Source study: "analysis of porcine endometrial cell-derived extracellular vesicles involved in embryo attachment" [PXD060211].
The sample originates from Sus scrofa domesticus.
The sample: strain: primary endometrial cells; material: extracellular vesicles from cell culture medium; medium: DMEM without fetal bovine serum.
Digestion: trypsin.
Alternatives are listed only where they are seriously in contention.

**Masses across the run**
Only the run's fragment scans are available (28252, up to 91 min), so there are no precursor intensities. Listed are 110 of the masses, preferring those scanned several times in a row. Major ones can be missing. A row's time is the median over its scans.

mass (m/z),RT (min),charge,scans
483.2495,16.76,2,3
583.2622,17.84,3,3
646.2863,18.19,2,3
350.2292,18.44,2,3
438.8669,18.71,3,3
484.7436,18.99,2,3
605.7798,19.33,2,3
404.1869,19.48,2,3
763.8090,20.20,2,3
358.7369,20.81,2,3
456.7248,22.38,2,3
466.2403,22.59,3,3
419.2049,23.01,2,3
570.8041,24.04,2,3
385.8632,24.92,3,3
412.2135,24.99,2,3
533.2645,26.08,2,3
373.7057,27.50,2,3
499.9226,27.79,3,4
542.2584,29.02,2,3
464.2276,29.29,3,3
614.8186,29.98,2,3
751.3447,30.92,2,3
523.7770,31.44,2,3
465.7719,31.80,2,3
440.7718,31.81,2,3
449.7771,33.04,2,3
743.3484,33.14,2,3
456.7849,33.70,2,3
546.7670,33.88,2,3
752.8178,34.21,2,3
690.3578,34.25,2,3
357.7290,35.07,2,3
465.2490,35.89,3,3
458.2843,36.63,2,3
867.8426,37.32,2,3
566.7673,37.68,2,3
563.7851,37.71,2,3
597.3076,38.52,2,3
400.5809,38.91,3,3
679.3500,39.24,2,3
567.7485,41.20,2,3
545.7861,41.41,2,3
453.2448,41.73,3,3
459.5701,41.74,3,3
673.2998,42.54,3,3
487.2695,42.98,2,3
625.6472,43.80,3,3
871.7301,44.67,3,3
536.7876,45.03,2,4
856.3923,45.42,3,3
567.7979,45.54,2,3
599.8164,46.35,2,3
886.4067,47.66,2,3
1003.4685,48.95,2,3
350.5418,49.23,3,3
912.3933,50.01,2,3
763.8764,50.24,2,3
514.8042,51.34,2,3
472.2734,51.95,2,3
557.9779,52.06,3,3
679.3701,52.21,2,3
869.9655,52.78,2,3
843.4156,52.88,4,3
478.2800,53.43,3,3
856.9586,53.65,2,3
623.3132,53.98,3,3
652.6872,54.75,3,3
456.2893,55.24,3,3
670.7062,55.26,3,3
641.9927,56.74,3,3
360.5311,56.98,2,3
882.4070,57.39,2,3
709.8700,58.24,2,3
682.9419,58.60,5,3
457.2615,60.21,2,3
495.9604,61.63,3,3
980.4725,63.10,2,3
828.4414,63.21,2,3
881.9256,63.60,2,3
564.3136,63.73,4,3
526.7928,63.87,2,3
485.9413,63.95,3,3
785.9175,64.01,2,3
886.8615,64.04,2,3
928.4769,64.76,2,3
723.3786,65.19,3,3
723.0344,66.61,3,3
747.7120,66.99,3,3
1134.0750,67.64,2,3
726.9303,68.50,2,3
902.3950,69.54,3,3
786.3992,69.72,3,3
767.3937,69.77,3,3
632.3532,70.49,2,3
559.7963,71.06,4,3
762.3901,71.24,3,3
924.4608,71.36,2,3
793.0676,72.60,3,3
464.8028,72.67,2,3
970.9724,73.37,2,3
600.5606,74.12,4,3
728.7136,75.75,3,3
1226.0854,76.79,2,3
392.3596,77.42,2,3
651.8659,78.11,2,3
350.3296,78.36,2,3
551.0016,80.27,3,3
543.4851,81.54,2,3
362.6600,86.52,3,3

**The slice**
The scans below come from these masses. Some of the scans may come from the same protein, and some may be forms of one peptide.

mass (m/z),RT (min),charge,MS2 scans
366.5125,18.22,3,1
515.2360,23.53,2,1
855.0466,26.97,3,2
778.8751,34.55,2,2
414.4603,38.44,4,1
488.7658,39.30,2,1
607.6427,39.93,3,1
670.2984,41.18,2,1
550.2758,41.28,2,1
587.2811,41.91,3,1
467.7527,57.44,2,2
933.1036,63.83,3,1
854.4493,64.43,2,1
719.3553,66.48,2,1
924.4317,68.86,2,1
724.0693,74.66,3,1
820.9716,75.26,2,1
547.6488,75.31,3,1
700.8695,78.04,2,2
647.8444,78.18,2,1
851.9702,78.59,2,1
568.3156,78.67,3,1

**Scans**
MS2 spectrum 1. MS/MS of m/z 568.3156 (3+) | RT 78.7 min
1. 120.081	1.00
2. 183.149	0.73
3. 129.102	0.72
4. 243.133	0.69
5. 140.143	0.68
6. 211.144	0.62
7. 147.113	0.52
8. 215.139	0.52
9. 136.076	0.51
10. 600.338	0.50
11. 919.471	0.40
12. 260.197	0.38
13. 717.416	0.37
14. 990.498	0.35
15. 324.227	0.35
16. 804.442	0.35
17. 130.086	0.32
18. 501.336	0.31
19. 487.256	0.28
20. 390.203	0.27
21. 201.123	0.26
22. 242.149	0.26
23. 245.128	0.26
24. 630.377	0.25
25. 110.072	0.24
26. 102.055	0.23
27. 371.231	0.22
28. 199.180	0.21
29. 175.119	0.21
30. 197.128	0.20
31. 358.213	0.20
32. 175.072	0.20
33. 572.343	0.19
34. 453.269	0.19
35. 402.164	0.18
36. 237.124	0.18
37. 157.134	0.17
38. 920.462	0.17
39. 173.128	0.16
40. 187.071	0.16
Sequence: IEFPILADSSELQLK 99%
Source protein: CD109 molecule (A0A8D1YUA6)
Annotation:
imm(F): 120.08
int(PI-CO): 183.15
y1-H2O: 129.10
b2: 243.13
int(PI): 211.14
y1: 147.11
a2: 215.14
b5: 600.34
y8: 919.47
y2: 260.20
y6: 717.42
y9: 990.50
int(PIL): 324.23
y7: 804.44
y1-NH3: 130.09
y4: 501.34
b4: 487.26
b3: 390.20
int(LQ): 242.15
int(FP): 245.13
y5: 630.38
imm(E): 102.06
y3-NH3: 371.23
int(FPI): 358.21
int(SS): 175.07
a5: 572.34
int(AD): 187.07

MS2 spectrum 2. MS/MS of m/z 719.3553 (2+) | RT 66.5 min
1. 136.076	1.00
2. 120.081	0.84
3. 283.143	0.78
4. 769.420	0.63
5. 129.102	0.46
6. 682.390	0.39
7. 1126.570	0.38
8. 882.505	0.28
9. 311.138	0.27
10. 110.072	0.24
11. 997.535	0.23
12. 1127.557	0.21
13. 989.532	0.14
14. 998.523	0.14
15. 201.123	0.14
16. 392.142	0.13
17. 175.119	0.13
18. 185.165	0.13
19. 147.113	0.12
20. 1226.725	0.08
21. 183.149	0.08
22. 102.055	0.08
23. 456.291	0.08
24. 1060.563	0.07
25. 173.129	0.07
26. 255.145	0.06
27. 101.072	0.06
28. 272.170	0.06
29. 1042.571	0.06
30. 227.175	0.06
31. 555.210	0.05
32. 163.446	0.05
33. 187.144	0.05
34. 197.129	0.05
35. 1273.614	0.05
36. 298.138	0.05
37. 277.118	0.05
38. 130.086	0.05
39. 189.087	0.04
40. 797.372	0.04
Sequence: YFEDISPEALPR as its M+1 isotope 99%
Source protein: Lactosylceramide 4-alpha-galactosyltransferase (A4GALT, A0A0B8RZT0)
Annotation:
imm(Y): 136.08
imm(F): 120.08
a2: 283.14
y7: 769.42
y6: 682.39
y10: 1126.57
y8: 882.51
b2: 311.14
y9: 997.54
int(IS): 201.12
int(FED): 392.14
y1: 175.12
imm(E): 102.06
y4: 456.29
int(IS-CO): 173.13
y2-NH3: 255.15
y2: 272.17
b4: 555.21
int(PEA): 298.14
int(FE): 277.12

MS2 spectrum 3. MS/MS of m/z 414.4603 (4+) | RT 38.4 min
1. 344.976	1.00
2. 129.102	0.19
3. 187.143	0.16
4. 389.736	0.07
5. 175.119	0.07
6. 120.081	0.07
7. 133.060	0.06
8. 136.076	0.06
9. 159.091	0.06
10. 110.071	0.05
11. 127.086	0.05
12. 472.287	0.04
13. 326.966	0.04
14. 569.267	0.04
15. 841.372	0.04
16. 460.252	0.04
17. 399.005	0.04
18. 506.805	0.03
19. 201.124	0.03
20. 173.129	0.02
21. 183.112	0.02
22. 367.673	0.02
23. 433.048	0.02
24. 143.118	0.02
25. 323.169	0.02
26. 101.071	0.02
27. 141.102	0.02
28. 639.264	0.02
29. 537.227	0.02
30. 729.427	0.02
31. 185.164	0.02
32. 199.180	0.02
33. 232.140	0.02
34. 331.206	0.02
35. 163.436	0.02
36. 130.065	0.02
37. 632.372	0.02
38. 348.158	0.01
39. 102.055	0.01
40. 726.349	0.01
Sequence: TIVWEGKDEHEVGR 90%
Source protein: GDP-mannose 4,6 dehydratase (GMDS, A0A8D1E2F4)
Annotation:
a2: 187.14
y1: 175.12
imm(W): 159.09
imm(H): 110.07
y10-H2O 2+: 569.27
y7: 841.37
y4: 460.25
y2: 232.14
y3: 331.21
imm(E): 102.06
y6: 726.35

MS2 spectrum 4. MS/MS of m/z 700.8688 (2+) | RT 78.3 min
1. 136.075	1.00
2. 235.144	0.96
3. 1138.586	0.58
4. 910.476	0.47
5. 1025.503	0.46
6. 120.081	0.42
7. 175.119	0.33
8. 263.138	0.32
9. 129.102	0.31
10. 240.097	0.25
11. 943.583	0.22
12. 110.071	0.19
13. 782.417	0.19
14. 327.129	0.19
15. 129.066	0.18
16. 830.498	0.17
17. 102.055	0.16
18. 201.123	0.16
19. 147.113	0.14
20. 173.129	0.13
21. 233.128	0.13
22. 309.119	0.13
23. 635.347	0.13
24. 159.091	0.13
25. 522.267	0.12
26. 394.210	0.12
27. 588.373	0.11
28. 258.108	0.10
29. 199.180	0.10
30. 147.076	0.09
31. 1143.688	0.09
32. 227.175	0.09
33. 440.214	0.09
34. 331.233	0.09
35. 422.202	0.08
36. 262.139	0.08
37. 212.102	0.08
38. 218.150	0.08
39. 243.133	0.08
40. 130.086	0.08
Sequence: YVLN(deam)GAFLAFER 99%
Source protein: Lactosylceramide 4-alpha-galactosyltransferase (A4GALT, A0A0B8RZT0)
Annotation:
imm(Y): 136.08
a2: 235.14
y10: 1138.59
y8: 910.48
y9: 1025.50
imm(F): 120.08
y1: 175.12
b2: 263.14
y6: 782.42
int(GA): 129.07
imm(E): 102.06
y5: 635.35
y4: 522.27

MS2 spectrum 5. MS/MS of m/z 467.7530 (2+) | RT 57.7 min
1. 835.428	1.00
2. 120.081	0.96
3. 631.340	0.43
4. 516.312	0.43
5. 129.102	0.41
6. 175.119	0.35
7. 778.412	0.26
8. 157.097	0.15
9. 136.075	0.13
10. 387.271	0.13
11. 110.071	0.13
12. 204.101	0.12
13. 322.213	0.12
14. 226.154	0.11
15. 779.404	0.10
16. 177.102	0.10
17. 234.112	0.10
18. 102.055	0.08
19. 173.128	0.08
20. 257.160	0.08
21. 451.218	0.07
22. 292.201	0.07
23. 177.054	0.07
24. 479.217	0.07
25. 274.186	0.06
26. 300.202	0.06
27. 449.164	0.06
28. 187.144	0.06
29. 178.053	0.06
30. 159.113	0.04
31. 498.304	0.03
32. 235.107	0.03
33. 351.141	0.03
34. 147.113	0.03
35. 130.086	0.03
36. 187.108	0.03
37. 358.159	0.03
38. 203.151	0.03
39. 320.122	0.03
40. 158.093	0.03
Sequence: VGFDELVR 99%
Source protein: GDP-mannose 4,6 dehydratase (GMDS, A0A8D1E2F4)
Annotation:
y7: 835.43
imm(F): 120.08
y5: 631.34
y4: 516.31
a2: 129.10
y1: 175.12
y6: 778.41
b2: 157.10
y3: 387.27
imm(E): 102.06
y2-NH3: 257.16
y2: 274.19
int(GFDE): 449.16
y4-H2O: 498.30
int(DEL): 358.16
int(GFD): 320.12
y1-NH3: 158.09

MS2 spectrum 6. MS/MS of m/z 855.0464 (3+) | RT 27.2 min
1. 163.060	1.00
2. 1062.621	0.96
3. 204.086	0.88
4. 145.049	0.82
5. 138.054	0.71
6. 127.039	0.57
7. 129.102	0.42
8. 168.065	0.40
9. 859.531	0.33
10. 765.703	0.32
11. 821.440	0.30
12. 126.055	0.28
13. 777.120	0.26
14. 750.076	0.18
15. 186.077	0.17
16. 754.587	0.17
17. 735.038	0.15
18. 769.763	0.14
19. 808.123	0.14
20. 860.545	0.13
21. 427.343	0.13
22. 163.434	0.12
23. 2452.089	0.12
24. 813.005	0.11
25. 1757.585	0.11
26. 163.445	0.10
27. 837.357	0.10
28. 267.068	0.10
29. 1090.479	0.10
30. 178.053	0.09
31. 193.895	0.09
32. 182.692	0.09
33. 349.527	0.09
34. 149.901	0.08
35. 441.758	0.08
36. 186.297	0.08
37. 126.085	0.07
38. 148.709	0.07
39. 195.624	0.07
Sequence: not identified

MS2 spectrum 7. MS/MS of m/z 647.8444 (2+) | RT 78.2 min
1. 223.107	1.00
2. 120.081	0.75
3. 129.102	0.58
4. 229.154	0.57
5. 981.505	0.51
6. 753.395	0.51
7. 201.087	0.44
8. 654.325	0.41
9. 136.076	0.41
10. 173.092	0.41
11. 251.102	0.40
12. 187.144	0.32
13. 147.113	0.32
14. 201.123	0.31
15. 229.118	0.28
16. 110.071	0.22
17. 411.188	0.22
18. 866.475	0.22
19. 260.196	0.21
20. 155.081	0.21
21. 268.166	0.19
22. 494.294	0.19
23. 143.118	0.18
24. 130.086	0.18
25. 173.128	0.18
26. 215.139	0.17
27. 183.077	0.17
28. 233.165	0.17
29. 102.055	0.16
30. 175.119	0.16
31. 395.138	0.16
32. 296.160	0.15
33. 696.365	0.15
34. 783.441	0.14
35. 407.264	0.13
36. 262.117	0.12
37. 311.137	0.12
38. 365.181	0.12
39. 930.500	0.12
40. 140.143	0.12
Sequence: SYLFYFNIVK as its M+1 isotope 70%; or LTVNEM(ox)PSFLK 5%
Another sequence also explains some of the peaks.
Source protein: Choline transporter-like protein 2 (SLC44A2, F1S584), if the peptide is right
Annotation (best match):
a2: 223.11
imm(F): 120.08
y1-H2O: 129.10
y2-NH3: 229.15
imm(Y): 136.08
b2: 251.10
y1: 147.11
y1-NH3: 130.09
y6: 783.44
y7: 930.50

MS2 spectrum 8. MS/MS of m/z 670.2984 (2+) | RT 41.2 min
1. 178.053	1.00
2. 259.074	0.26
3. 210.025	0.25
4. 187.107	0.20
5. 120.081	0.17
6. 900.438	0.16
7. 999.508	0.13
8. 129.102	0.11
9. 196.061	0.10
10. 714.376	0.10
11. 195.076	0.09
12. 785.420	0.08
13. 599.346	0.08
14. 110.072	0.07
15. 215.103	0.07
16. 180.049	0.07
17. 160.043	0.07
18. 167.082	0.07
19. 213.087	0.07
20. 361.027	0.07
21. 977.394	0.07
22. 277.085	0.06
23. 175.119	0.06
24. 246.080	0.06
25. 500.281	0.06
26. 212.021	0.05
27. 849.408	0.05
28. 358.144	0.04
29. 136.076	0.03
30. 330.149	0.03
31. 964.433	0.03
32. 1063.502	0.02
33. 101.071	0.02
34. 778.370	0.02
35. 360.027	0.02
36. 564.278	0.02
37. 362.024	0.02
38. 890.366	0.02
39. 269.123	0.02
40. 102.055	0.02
Sequence: EM(ox)VDADVELM(ox)R 90%
Source protein: GDP-mannose 4,6 dehydratase (GMDS, A0A8D1E2F4)
Annotation:
b2-H2O: 259.07
y8-CH4SO: 900.44
y9-CH4SO: 999.51
y6-CH4SO: 714.38
y5-CH4SO: 599.35
b2-CH4SO: 213.09
b2: 277.09
y1: 175.12
y4-CH4SO: 500.28
y7: 849.41
b3-H2O: 358.14
y8: 964.43
y9: 1063.50
y6: 778.37
y4: 564.28
a1: 102.06

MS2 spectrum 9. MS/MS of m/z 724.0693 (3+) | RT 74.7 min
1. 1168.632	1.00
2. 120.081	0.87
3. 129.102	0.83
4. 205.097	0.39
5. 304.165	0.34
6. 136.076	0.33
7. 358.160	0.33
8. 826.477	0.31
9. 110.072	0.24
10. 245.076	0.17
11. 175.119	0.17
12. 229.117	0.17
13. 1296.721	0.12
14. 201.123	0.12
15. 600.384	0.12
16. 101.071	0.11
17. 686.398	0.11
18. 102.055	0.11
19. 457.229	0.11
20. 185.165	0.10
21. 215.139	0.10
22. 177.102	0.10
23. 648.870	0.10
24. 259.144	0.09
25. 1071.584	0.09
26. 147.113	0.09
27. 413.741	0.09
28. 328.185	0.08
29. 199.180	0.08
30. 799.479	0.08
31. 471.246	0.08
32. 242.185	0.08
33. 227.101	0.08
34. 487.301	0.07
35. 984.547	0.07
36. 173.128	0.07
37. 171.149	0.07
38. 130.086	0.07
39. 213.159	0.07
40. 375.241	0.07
Sequence: FGVVLDEIKPSSAPELQAIR as its M+1 isotope 90%
Source protein: Coatomer subunit epsilon (COPE, A0A8D1IM92)
Annotation:
y11: 1168.63
imm(F): 120.08
b2: 205.10
b3: 304.17
int(LDE): 358.16
y7: 826.48
int(DE): 245.08
y1: 175.12
int(LD): 229.12
y12: 1296.72
int(LD-CO): 201.12
y5: 600.38
imm(Q): 101.07
imm(E): 102.06
int(VLDE): 457.23
int(VL-CO): 185.17
a2: 177.10
y12 2+: 648.87
y10: 1071.58
y7 2+: 413.74
int(VLD): 328.19
int(LDEI): 471.25
int(IK): 242.19
int(PE): 227.10
y4: 487.30
y9: 984.55
int(VL): 213.16

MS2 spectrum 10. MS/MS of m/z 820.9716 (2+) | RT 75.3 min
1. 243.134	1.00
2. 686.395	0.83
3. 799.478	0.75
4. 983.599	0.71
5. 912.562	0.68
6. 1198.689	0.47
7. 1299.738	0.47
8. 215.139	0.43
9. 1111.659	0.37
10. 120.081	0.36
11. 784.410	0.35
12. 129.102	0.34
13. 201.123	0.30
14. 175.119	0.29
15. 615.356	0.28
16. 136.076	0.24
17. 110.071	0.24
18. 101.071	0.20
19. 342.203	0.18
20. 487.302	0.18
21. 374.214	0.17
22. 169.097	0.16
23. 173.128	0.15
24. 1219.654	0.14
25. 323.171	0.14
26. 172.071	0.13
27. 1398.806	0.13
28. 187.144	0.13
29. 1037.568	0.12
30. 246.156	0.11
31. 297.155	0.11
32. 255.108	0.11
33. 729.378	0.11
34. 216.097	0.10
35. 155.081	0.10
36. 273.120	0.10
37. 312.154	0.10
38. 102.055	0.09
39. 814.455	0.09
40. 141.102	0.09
Sequence: LEVTSQALLAQLQAR 99%
Source protein: Lactosylceramide 4-alpha-galactosyltransferase (A4GALT, A0A0B8RZT0)
Annotation:
b2: 243.13
y6: 686.40
y7: 799.48
y9: 983.60
y8: 912.56
y11: 1198.69
y12: 1299.74
a2: 215.14
y10: 1111.66
int(VT): 201.12
y1: 175.12
y5: 615.36
imm(Q): 101.07
b3: 342.20
y4: 487.30
y3: 374.21
int(VT-CO): 173.13
y13: 1398.81
y2: 246.16
b7: 729.38
int(SQ): 216.10
imm(E): 102.06

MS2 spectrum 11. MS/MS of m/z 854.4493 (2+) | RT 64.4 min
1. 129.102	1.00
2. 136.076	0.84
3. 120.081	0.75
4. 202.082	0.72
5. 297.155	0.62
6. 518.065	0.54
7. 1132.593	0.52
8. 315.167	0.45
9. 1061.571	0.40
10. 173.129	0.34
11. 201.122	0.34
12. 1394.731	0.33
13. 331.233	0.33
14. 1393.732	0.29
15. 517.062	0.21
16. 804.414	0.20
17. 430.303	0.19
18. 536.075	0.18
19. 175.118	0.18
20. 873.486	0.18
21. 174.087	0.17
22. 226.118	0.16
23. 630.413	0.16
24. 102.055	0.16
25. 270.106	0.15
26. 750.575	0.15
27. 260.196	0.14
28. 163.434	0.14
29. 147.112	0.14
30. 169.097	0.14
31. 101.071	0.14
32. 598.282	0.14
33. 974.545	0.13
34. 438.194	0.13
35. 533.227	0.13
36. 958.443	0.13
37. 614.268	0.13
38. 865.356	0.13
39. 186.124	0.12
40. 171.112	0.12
Sequence: NSLGGFASTQDTVVALK 99%
Source protein: CD109 molecule (A0A8D1YUA6)
Annotation:
y1-H2O: 129.10
imm(F): 120.08
b2: 202.08
b3-H2O: 297.16
b3: 315.17
y10: 1061.57
y14 isotope: 1394.73
y3: 331.23
y14: 1393.73
y4: 430.30
a2: 174.09
y6: 630.41
y2: 260.20
y1: 147.11
imm(Q): 101.07
y9: 974.55

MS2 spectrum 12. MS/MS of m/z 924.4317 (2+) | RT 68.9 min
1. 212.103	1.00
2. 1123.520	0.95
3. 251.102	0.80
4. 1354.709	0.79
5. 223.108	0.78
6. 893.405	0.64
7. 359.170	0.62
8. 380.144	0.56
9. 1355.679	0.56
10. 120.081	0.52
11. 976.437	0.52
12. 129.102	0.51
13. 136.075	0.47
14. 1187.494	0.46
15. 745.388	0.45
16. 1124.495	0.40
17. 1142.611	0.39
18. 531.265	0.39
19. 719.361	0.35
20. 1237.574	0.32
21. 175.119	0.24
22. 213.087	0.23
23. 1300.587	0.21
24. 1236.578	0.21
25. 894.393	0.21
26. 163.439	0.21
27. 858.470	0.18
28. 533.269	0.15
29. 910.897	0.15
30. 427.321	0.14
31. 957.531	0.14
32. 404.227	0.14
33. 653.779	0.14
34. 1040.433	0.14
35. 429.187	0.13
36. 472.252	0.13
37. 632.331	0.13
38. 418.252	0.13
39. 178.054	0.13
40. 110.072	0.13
Sequence: TSPNFLFM[+15.9949]C[+71.0371]SVESAAR as its M+1 isotope 90%
Source protein: Lactosylceramide 4-alpha-galactosyltransferase (A4GALT, A0A0B8RZT0)
Annotation:
y8: 893.41
imm(F): 120.08
y9-CH4SO: 976.44
y10: 1187.49
y7: 719.36
y1: 175.12
y11: 1300.59
y5: 533.27
y4: 404.23
y9: 1040.43
y6: 632.33

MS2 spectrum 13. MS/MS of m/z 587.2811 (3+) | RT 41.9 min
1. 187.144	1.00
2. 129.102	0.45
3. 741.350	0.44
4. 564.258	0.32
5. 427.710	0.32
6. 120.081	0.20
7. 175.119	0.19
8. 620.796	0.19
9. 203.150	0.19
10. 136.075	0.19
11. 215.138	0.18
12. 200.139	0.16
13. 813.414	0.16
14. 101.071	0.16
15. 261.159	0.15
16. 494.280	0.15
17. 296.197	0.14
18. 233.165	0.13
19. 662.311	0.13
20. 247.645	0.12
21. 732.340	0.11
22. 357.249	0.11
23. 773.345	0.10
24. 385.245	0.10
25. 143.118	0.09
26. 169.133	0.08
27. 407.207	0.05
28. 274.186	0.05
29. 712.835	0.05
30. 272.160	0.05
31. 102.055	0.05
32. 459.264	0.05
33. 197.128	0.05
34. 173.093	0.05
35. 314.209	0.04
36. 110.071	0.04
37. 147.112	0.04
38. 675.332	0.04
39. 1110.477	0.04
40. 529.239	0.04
Sequence: TLGTM(ox)IASDTSGDYRR 90%
Source protein: Annexin (ANXA7, A0A8D1H0T0)
Annotation:
a2: 187.14
y14-CH4SO 2+: 741.35
y10 2+: 564.26
y7 2+: 427.71
y1: 175.12
y11 2+: 620.80
imm(Y): 136.08
b2: 215.14
y3: 494.28
y3 2+: 247.65
y14 2+: 773.35
b3: 272.16
b2-H2O: 197.13
y10-NH3: 1110.48

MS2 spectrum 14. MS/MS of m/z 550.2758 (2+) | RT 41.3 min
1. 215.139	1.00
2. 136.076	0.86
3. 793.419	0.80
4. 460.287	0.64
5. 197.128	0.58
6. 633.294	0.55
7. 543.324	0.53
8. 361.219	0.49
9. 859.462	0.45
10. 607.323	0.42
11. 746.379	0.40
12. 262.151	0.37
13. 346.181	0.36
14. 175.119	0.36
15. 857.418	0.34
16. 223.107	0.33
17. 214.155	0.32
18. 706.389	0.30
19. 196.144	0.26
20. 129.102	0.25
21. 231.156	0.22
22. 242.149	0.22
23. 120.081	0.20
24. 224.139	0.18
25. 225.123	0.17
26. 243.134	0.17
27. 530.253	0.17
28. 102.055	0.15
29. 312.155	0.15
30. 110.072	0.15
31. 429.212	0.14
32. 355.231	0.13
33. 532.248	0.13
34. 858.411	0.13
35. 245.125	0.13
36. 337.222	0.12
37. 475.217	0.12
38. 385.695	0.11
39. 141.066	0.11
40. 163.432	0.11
Sequence: ELSYM(ox)VVSR 99%
Source protein: CD109 molecule (A0A8D1YUA6)
Annotation:
a2: 215.14
imm(Y): 136.08
y7-CH4SO: 793.42
y4: 460.29
y5-CH4SO: 543.32
y3: 361.22
y5: 607.32
y2: 262.15
int(M(ox)VV): 346.18
y1: 175.12
y7: 857.42
y6-CH4SO: 706.39
b2-H2O: 225.12
b2: 243.13
a1: 102.06
b3-H2O: 312.16
y7 2+: 429.21
y2-NH3: 245.13
b4-H2O: 475.22
y6 2+: 385.70

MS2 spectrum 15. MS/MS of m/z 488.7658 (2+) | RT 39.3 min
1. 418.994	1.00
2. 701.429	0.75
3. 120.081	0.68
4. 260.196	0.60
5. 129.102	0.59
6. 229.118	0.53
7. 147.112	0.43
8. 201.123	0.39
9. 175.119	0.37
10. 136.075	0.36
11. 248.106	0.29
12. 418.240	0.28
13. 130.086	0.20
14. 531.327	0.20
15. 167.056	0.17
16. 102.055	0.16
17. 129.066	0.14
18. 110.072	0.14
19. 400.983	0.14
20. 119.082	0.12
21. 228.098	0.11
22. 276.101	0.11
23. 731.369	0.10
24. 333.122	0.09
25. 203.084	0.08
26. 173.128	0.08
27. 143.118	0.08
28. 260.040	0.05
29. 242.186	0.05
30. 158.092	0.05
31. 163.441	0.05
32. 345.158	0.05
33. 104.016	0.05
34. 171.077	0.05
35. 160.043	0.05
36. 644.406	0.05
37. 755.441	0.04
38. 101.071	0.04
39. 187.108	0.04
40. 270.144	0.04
Sequence: TC[+71.0371]GLIGSVR 90%
Source protein: GDP-mannose 4,6 dehydratase (GMDS, A0A8D1E2F4)
Annotation:
y7: 701.43
y1: 175.12
a2: 248.11
y4: 418.24
y5: 531.33
b2: 276.10
b3: 333.12
y1-NH3: 158.09
int(C[+71.0371]GL): 345.16
y6: 644.41

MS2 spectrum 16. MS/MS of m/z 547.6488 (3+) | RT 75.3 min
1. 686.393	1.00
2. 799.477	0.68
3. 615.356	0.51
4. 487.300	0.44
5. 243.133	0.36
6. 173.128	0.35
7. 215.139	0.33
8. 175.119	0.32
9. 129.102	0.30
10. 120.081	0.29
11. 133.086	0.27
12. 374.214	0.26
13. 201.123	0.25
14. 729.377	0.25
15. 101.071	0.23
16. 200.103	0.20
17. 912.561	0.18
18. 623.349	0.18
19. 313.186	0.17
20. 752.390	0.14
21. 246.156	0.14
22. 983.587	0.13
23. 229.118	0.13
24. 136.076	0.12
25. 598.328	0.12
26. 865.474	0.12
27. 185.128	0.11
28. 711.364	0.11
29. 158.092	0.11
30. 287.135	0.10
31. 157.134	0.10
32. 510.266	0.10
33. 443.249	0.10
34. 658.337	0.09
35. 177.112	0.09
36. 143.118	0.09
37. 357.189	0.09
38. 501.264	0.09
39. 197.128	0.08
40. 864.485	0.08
Same neutral mass as scan 10, in a different charge state and at about the same time. The peaks in common include scan 10's y1, y2, y3, y4, y5, y6, y7 and y8.
Sequence: LEVTSQALLAQLQAR 99%
Source protein: Lactosylceramide 4-alpha-galactosyltransferase (A4GALT, A0A0B8RZT0)
Annotation:
y6: 686.39
y7: 799.48
y5: 615.36
y4: 487.30
b2: 243.13
int(VT-CO): 173.13
a2: 215.14
y1: 175.12
y3: 374.21
int(VT): 201.12
b7: 729.38
imm(Q): 101.07
int(QA): 200.10
y8: 912.56
int(QAL): 313.19
y2: 246.16
int(EV): 229.12
y5-NH3: 598.33
int(AL): 185.13
b7-H2O: 711.36
y1-NH3: 158.09
int(SQA): 287.14
int(AL-CO): 157.13
b4: 443.25
b6: 658.34
y3-NH3: 357.19

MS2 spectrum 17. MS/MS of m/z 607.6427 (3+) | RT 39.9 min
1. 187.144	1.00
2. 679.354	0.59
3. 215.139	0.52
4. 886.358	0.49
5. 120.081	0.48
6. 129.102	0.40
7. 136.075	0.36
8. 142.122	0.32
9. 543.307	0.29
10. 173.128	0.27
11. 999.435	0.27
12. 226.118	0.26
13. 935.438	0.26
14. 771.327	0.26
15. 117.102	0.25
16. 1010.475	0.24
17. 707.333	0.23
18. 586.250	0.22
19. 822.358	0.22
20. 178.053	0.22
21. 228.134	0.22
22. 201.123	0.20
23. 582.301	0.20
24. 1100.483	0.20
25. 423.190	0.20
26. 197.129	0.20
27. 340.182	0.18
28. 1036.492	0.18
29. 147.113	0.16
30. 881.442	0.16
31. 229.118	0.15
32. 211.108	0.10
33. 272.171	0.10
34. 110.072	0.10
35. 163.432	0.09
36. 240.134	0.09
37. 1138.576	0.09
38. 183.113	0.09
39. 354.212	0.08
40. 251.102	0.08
Sequence: VQETPQKETTPFYPR 99%
Source protein: GDP-mannose 4,6 dehydratase (GMDS, A0A8D1E2F4)
Annotation:
y5: 679.35
imm(F): 120.08
imm(Y): 136.08
y8: 1010.48
b2: 228.13
y4: 582.30
y5 2+: 340.18
y7: 881.44
b2-NH3: 211.11
y2: 272.17
y9: 1138.58
int(PQK): 354.21

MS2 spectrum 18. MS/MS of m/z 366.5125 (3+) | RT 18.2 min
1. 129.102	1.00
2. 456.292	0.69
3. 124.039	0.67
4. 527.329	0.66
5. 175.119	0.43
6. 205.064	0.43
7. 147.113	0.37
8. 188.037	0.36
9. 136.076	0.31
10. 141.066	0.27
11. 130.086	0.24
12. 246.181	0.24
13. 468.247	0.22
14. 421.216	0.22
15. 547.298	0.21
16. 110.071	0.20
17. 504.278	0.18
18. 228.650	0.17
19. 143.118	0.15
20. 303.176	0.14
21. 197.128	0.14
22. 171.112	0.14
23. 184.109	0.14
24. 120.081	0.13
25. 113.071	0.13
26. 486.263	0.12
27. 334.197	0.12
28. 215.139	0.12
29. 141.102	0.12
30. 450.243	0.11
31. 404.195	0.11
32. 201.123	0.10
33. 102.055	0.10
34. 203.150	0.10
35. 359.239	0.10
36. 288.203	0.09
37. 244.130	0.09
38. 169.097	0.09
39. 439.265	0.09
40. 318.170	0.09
Sequence: KM(ox)QM(ox)PFQR 90%
Source protein: Galectin (LGALS9, A0A0B8RTI7)
Annotation:
y1: 175.12
y4: 547.30
y2: 303.18
imm(F): 120.08
y3: 450.24
b3: 404.20

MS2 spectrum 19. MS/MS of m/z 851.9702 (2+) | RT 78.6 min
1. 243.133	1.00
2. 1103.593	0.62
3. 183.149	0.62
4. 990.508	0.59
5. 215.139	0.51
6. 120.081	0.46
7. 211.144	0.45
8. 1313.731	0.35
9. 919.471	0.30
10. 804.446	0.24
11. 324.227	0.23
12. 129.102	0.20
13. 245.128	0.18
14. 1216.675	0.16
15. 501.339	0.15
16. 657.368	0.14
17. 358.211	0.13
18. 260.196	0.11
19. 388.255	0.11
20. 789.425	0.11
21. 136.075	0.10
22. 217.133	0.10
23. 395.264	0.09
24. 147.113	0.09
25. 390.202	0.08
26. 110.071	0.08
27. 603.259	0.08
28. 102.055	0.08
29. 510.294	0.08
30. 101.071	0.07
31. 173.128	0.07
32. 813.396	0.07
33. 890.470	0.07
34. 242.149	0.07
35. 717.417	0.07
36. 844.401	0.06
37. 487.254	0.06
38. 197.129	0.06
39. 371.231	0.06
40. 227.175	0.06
The same neutral mass as scan 1, at another charge and at about the same time. The peaks in common include scan 1's b4, y1, y2, y4, y6, y7, y8 and y9.
Sequence: IEFPILADSSELQLK 99%
Source protein: CD109 molecule (A0A8D1YUA6)
Annotation:
b2: 243.13
y10: 1103.59
int(PI-CO): 183.15
y9: 990.51
a2: 215.14
imm(F): 120.08
int(PI): 211.14
y12: 1313.73
y8: 919.47
y7: 804.45
int(PIL): 324.23
y1-H2O: 129.10
int(FP): 245.13
y11: 1216.68
y4: 501.34
y12 2+: 657.37
int(FPI): 358.21
y2: 260.20
y3: 388.26
int(FP-CO): 217.13
int(PILA): 395.26
y1: 147.11
b3: 390.20
imm(E): 102.06
int(PILAD): 510.29
imm(Q): 101.07
int(LQ): 242.15
y6: 717.42
b4: 487.25
y3-NH3: 371.23
int(IL): 227.18

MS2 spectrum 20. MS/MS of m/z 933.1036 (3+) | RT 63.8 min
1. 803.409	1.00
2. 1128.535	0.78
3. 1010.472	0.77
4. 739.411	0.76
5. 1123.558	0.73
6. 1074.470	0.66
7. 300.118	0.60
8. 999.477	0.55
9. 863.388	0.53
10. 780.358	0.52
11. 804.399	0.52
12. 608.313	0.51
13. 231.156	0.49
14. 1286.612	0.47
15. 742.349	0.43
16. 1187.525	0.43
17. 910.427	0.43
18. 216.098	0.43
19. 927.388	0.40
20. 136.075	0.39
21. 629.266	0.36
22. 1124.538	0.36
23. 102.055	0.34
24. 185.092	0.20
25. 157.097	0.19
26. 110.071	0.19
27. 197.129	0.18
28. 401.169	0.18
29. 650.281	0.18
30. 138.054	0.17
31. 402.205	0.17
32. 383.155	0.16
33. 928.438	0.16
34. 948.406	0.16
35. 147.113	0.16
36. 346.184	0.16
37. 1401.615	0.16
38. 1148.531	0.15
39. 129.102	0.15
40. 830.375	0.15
Sequence: AYHEQLSVSEITNAC[+71.0371]FEPANQM[+15.9949]VK as its M+1 isotope 75%; or AYHEQLSVSEITN[+0.9840]AC[+71.0371]FEPANQM[+15.9949]VK 10%
A deamidated peptide is hard to tell from a heavier isotope of the unmodified one.
Source protein: a variant or close relative of Tubulin alpha-1B chain (TUBA1B, Q2XVP4)
Annotation (best match):
y7: 803.41
y7-CH4SO: 739.41
b6: 742.35
b8-H2O: 910.43
imm(Y): 136.08
b5: 629.27
imm(E): 102.06
imm(H): 110.07
y7 2+: 402.21
b8: 928.44
y1: 147.11
y20 2+: 1148.53
y1-H2O: 129.10

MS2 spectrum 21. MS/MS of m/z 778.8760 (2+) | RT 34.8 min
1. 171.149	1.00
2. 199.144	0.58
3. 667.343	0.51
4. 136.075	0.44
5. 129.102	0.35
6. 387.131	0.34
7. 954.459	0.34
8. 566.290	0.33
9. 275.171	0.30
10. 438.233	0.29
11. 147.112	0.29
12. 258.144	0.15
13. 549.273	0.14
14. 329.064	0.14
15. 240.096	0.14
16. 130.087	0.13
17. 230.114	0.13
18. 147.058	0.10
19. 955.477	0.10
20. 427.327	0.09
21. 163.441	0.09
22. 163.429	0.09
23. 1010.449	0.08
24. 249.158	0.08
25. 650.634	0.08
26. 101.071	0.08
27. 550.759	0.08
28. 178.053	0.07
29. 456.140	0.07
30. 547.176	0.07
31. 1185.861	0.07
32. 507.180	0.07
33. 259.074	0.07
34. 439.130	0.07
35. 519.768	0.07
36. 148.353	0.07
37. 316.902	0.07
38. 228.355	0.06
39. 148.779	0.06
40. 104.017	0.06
Sequence: VVEQM[+15.9949]C[+71.0371]ITQYQK 90%
Source protein: Major prion protein (PRNP, P49927)
Annotation:
a2: 171.15
b2: 199.14
y5: 667.34
imm(Y): 136.08
y1-H2O: 129.10
y7: 954.46
y4: 566.29
y2: 275.17
y3: 438.23
y1: 147.11
y2-NH3: 258.14
y4-NH3: 549.27
y1-NH3: 130.09
int(TQ): 230.11
imm(Q): 101.07

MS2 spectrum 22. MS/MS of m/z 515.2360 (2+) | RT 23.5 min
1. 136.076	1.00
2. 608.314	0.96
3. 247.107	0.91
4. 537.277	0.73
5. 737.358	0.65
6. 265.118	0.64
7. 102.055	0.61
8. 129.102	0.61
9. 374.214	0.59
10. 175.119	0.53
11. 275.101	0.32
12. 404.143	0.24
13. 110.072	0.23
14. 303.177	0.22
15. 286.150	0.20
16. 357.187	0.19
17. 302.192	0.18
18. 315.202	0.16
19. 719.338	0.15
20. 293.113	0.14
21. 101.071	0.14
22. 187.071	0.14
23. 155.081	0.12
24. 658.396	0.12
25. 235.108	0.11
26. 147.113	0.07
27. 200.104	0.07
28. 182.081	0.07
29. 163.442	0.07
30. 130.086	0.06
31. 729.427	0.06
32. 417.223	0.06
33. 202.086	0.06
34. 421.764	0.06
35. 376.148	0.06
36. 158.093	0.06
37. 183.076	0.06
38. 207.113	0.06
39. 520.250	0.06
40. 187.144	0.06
Sequence: EYEAYAQR 99%
Source protein: Major prion protein (PRNP, P49927)
Annotation:
imm(Y): 136.08
y5: 608.31
y4: 537.28
y6: 737.36
a2: 265.12
a1: 102.06
y3: 374.21
y1: 175.12
b2-H2O: 275.10
b3-H2O: 404.14
y2: 303.18
y2-NH3: 286.15
y3-NH3: 357.19
b2: 293.11
imm(Q): 101.07
int(AY): 235.11
int(AQ): 200.10
y1-NH3: 158.09
int(AY-CO): 207.11
y4-NH3: 520.25

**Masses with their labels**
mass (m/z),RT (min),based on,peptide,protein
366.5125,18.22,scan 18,KM(ox)QM(ox)PFQR,LGALS9
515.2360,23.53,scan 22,EYEAYAQR,PRNP
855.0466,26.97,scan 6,not assigned,-
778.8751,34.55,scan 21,VVEQM[+15.9949]C[+71.0371]ITQYQK,PRNP
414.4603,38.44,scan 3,TIVWEGKDEHEVGR,GMDS
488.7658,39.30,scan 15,TC[+71.0371]GLIGSVR,GMDS
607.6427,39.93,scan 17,VQETPQKETTPFYPR,GMDS
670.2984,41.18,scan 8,EM(ox)VDADVELM(ox)R,GMDS
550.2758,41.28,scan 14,ELSYM(ox)VVSR,CD109 molecule (A0A8D1YUA6)
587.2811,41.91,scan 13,TLGTM(ox)IASDTSGDYRR,ANXA7
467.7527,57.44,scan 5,VGFDELVR,GMDS
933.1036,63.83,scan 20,AYHEQLSVSEITNAC[+71.0371]FEPANQM[+15.9949]VK as its M+1 isotope (uncertain),a variant or close relative of TUBA1B
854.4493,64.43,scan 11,NSLGGFASTQDTVVALK,CD109 molecule (A0A8D1YUA6)
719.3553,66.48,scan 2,YFEDISPEALPR as its M+1 isotope,A4GALT
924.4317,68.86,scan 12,TSPNFLFM[+15.9949]C[+71.0371]SVESAAR as its M+1 isotope,A4GALT
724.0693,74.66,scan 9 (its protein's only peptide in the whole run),FGVVLDEIKPSSAPELQAIR as its M+1 isotope,COPE (rests on one peptide)
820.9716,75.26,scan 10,LEVTSQALLAQLQAR,A4GALT
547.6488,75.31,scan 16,LEVTSQALLAQLQAR,A4GALT
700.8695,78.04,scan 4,YVLN(deam)GAFLAFER,A4GALT
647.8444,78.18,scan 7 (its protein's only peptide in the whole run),SYLFYFNIVK as its M+1 isotope (uncertain),"SLC44A2, if the peptide is right (rests on one peptide)"
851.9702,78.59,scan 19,IEFPILADSSELQLK,CD109 molecule (A0A8D1YUA6)
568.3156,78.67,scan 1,IEFPILADSSELQLK,CD109 molecule (A0A8D1YUA6)

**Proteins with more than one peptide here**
- Scans 1, 11, 14 and 19: 3 peptides of CD109 molecule (A0A8D1YUA6). These scans cover residues 430-444, 495-503 and 1174-1190 of its 1450 residues.
- Scans 2, 4, 10, 12 and 16: 4 peptides of Lactosylceramide 4-alpha-galactosyltransferase (A4GALT, A0A0B8RZT0). These scans cover residues 88-103, 214-225, 295-306 and 326-340 of its 353 residues.
- Scans 3, 5, 8, 15 and 17: 5 peptides of GDP-mannose 4,6 dehydratase (GMDS, A0A8D1E2F4). These scans cover residues 137-145, 158-172, 291-304 and 345-363 of its 368 residues.
- Scans 21 and 22: 2 peptides of Major prion protein (PRNP, P49927). These scans cover residues 213-232 of its 257 residues.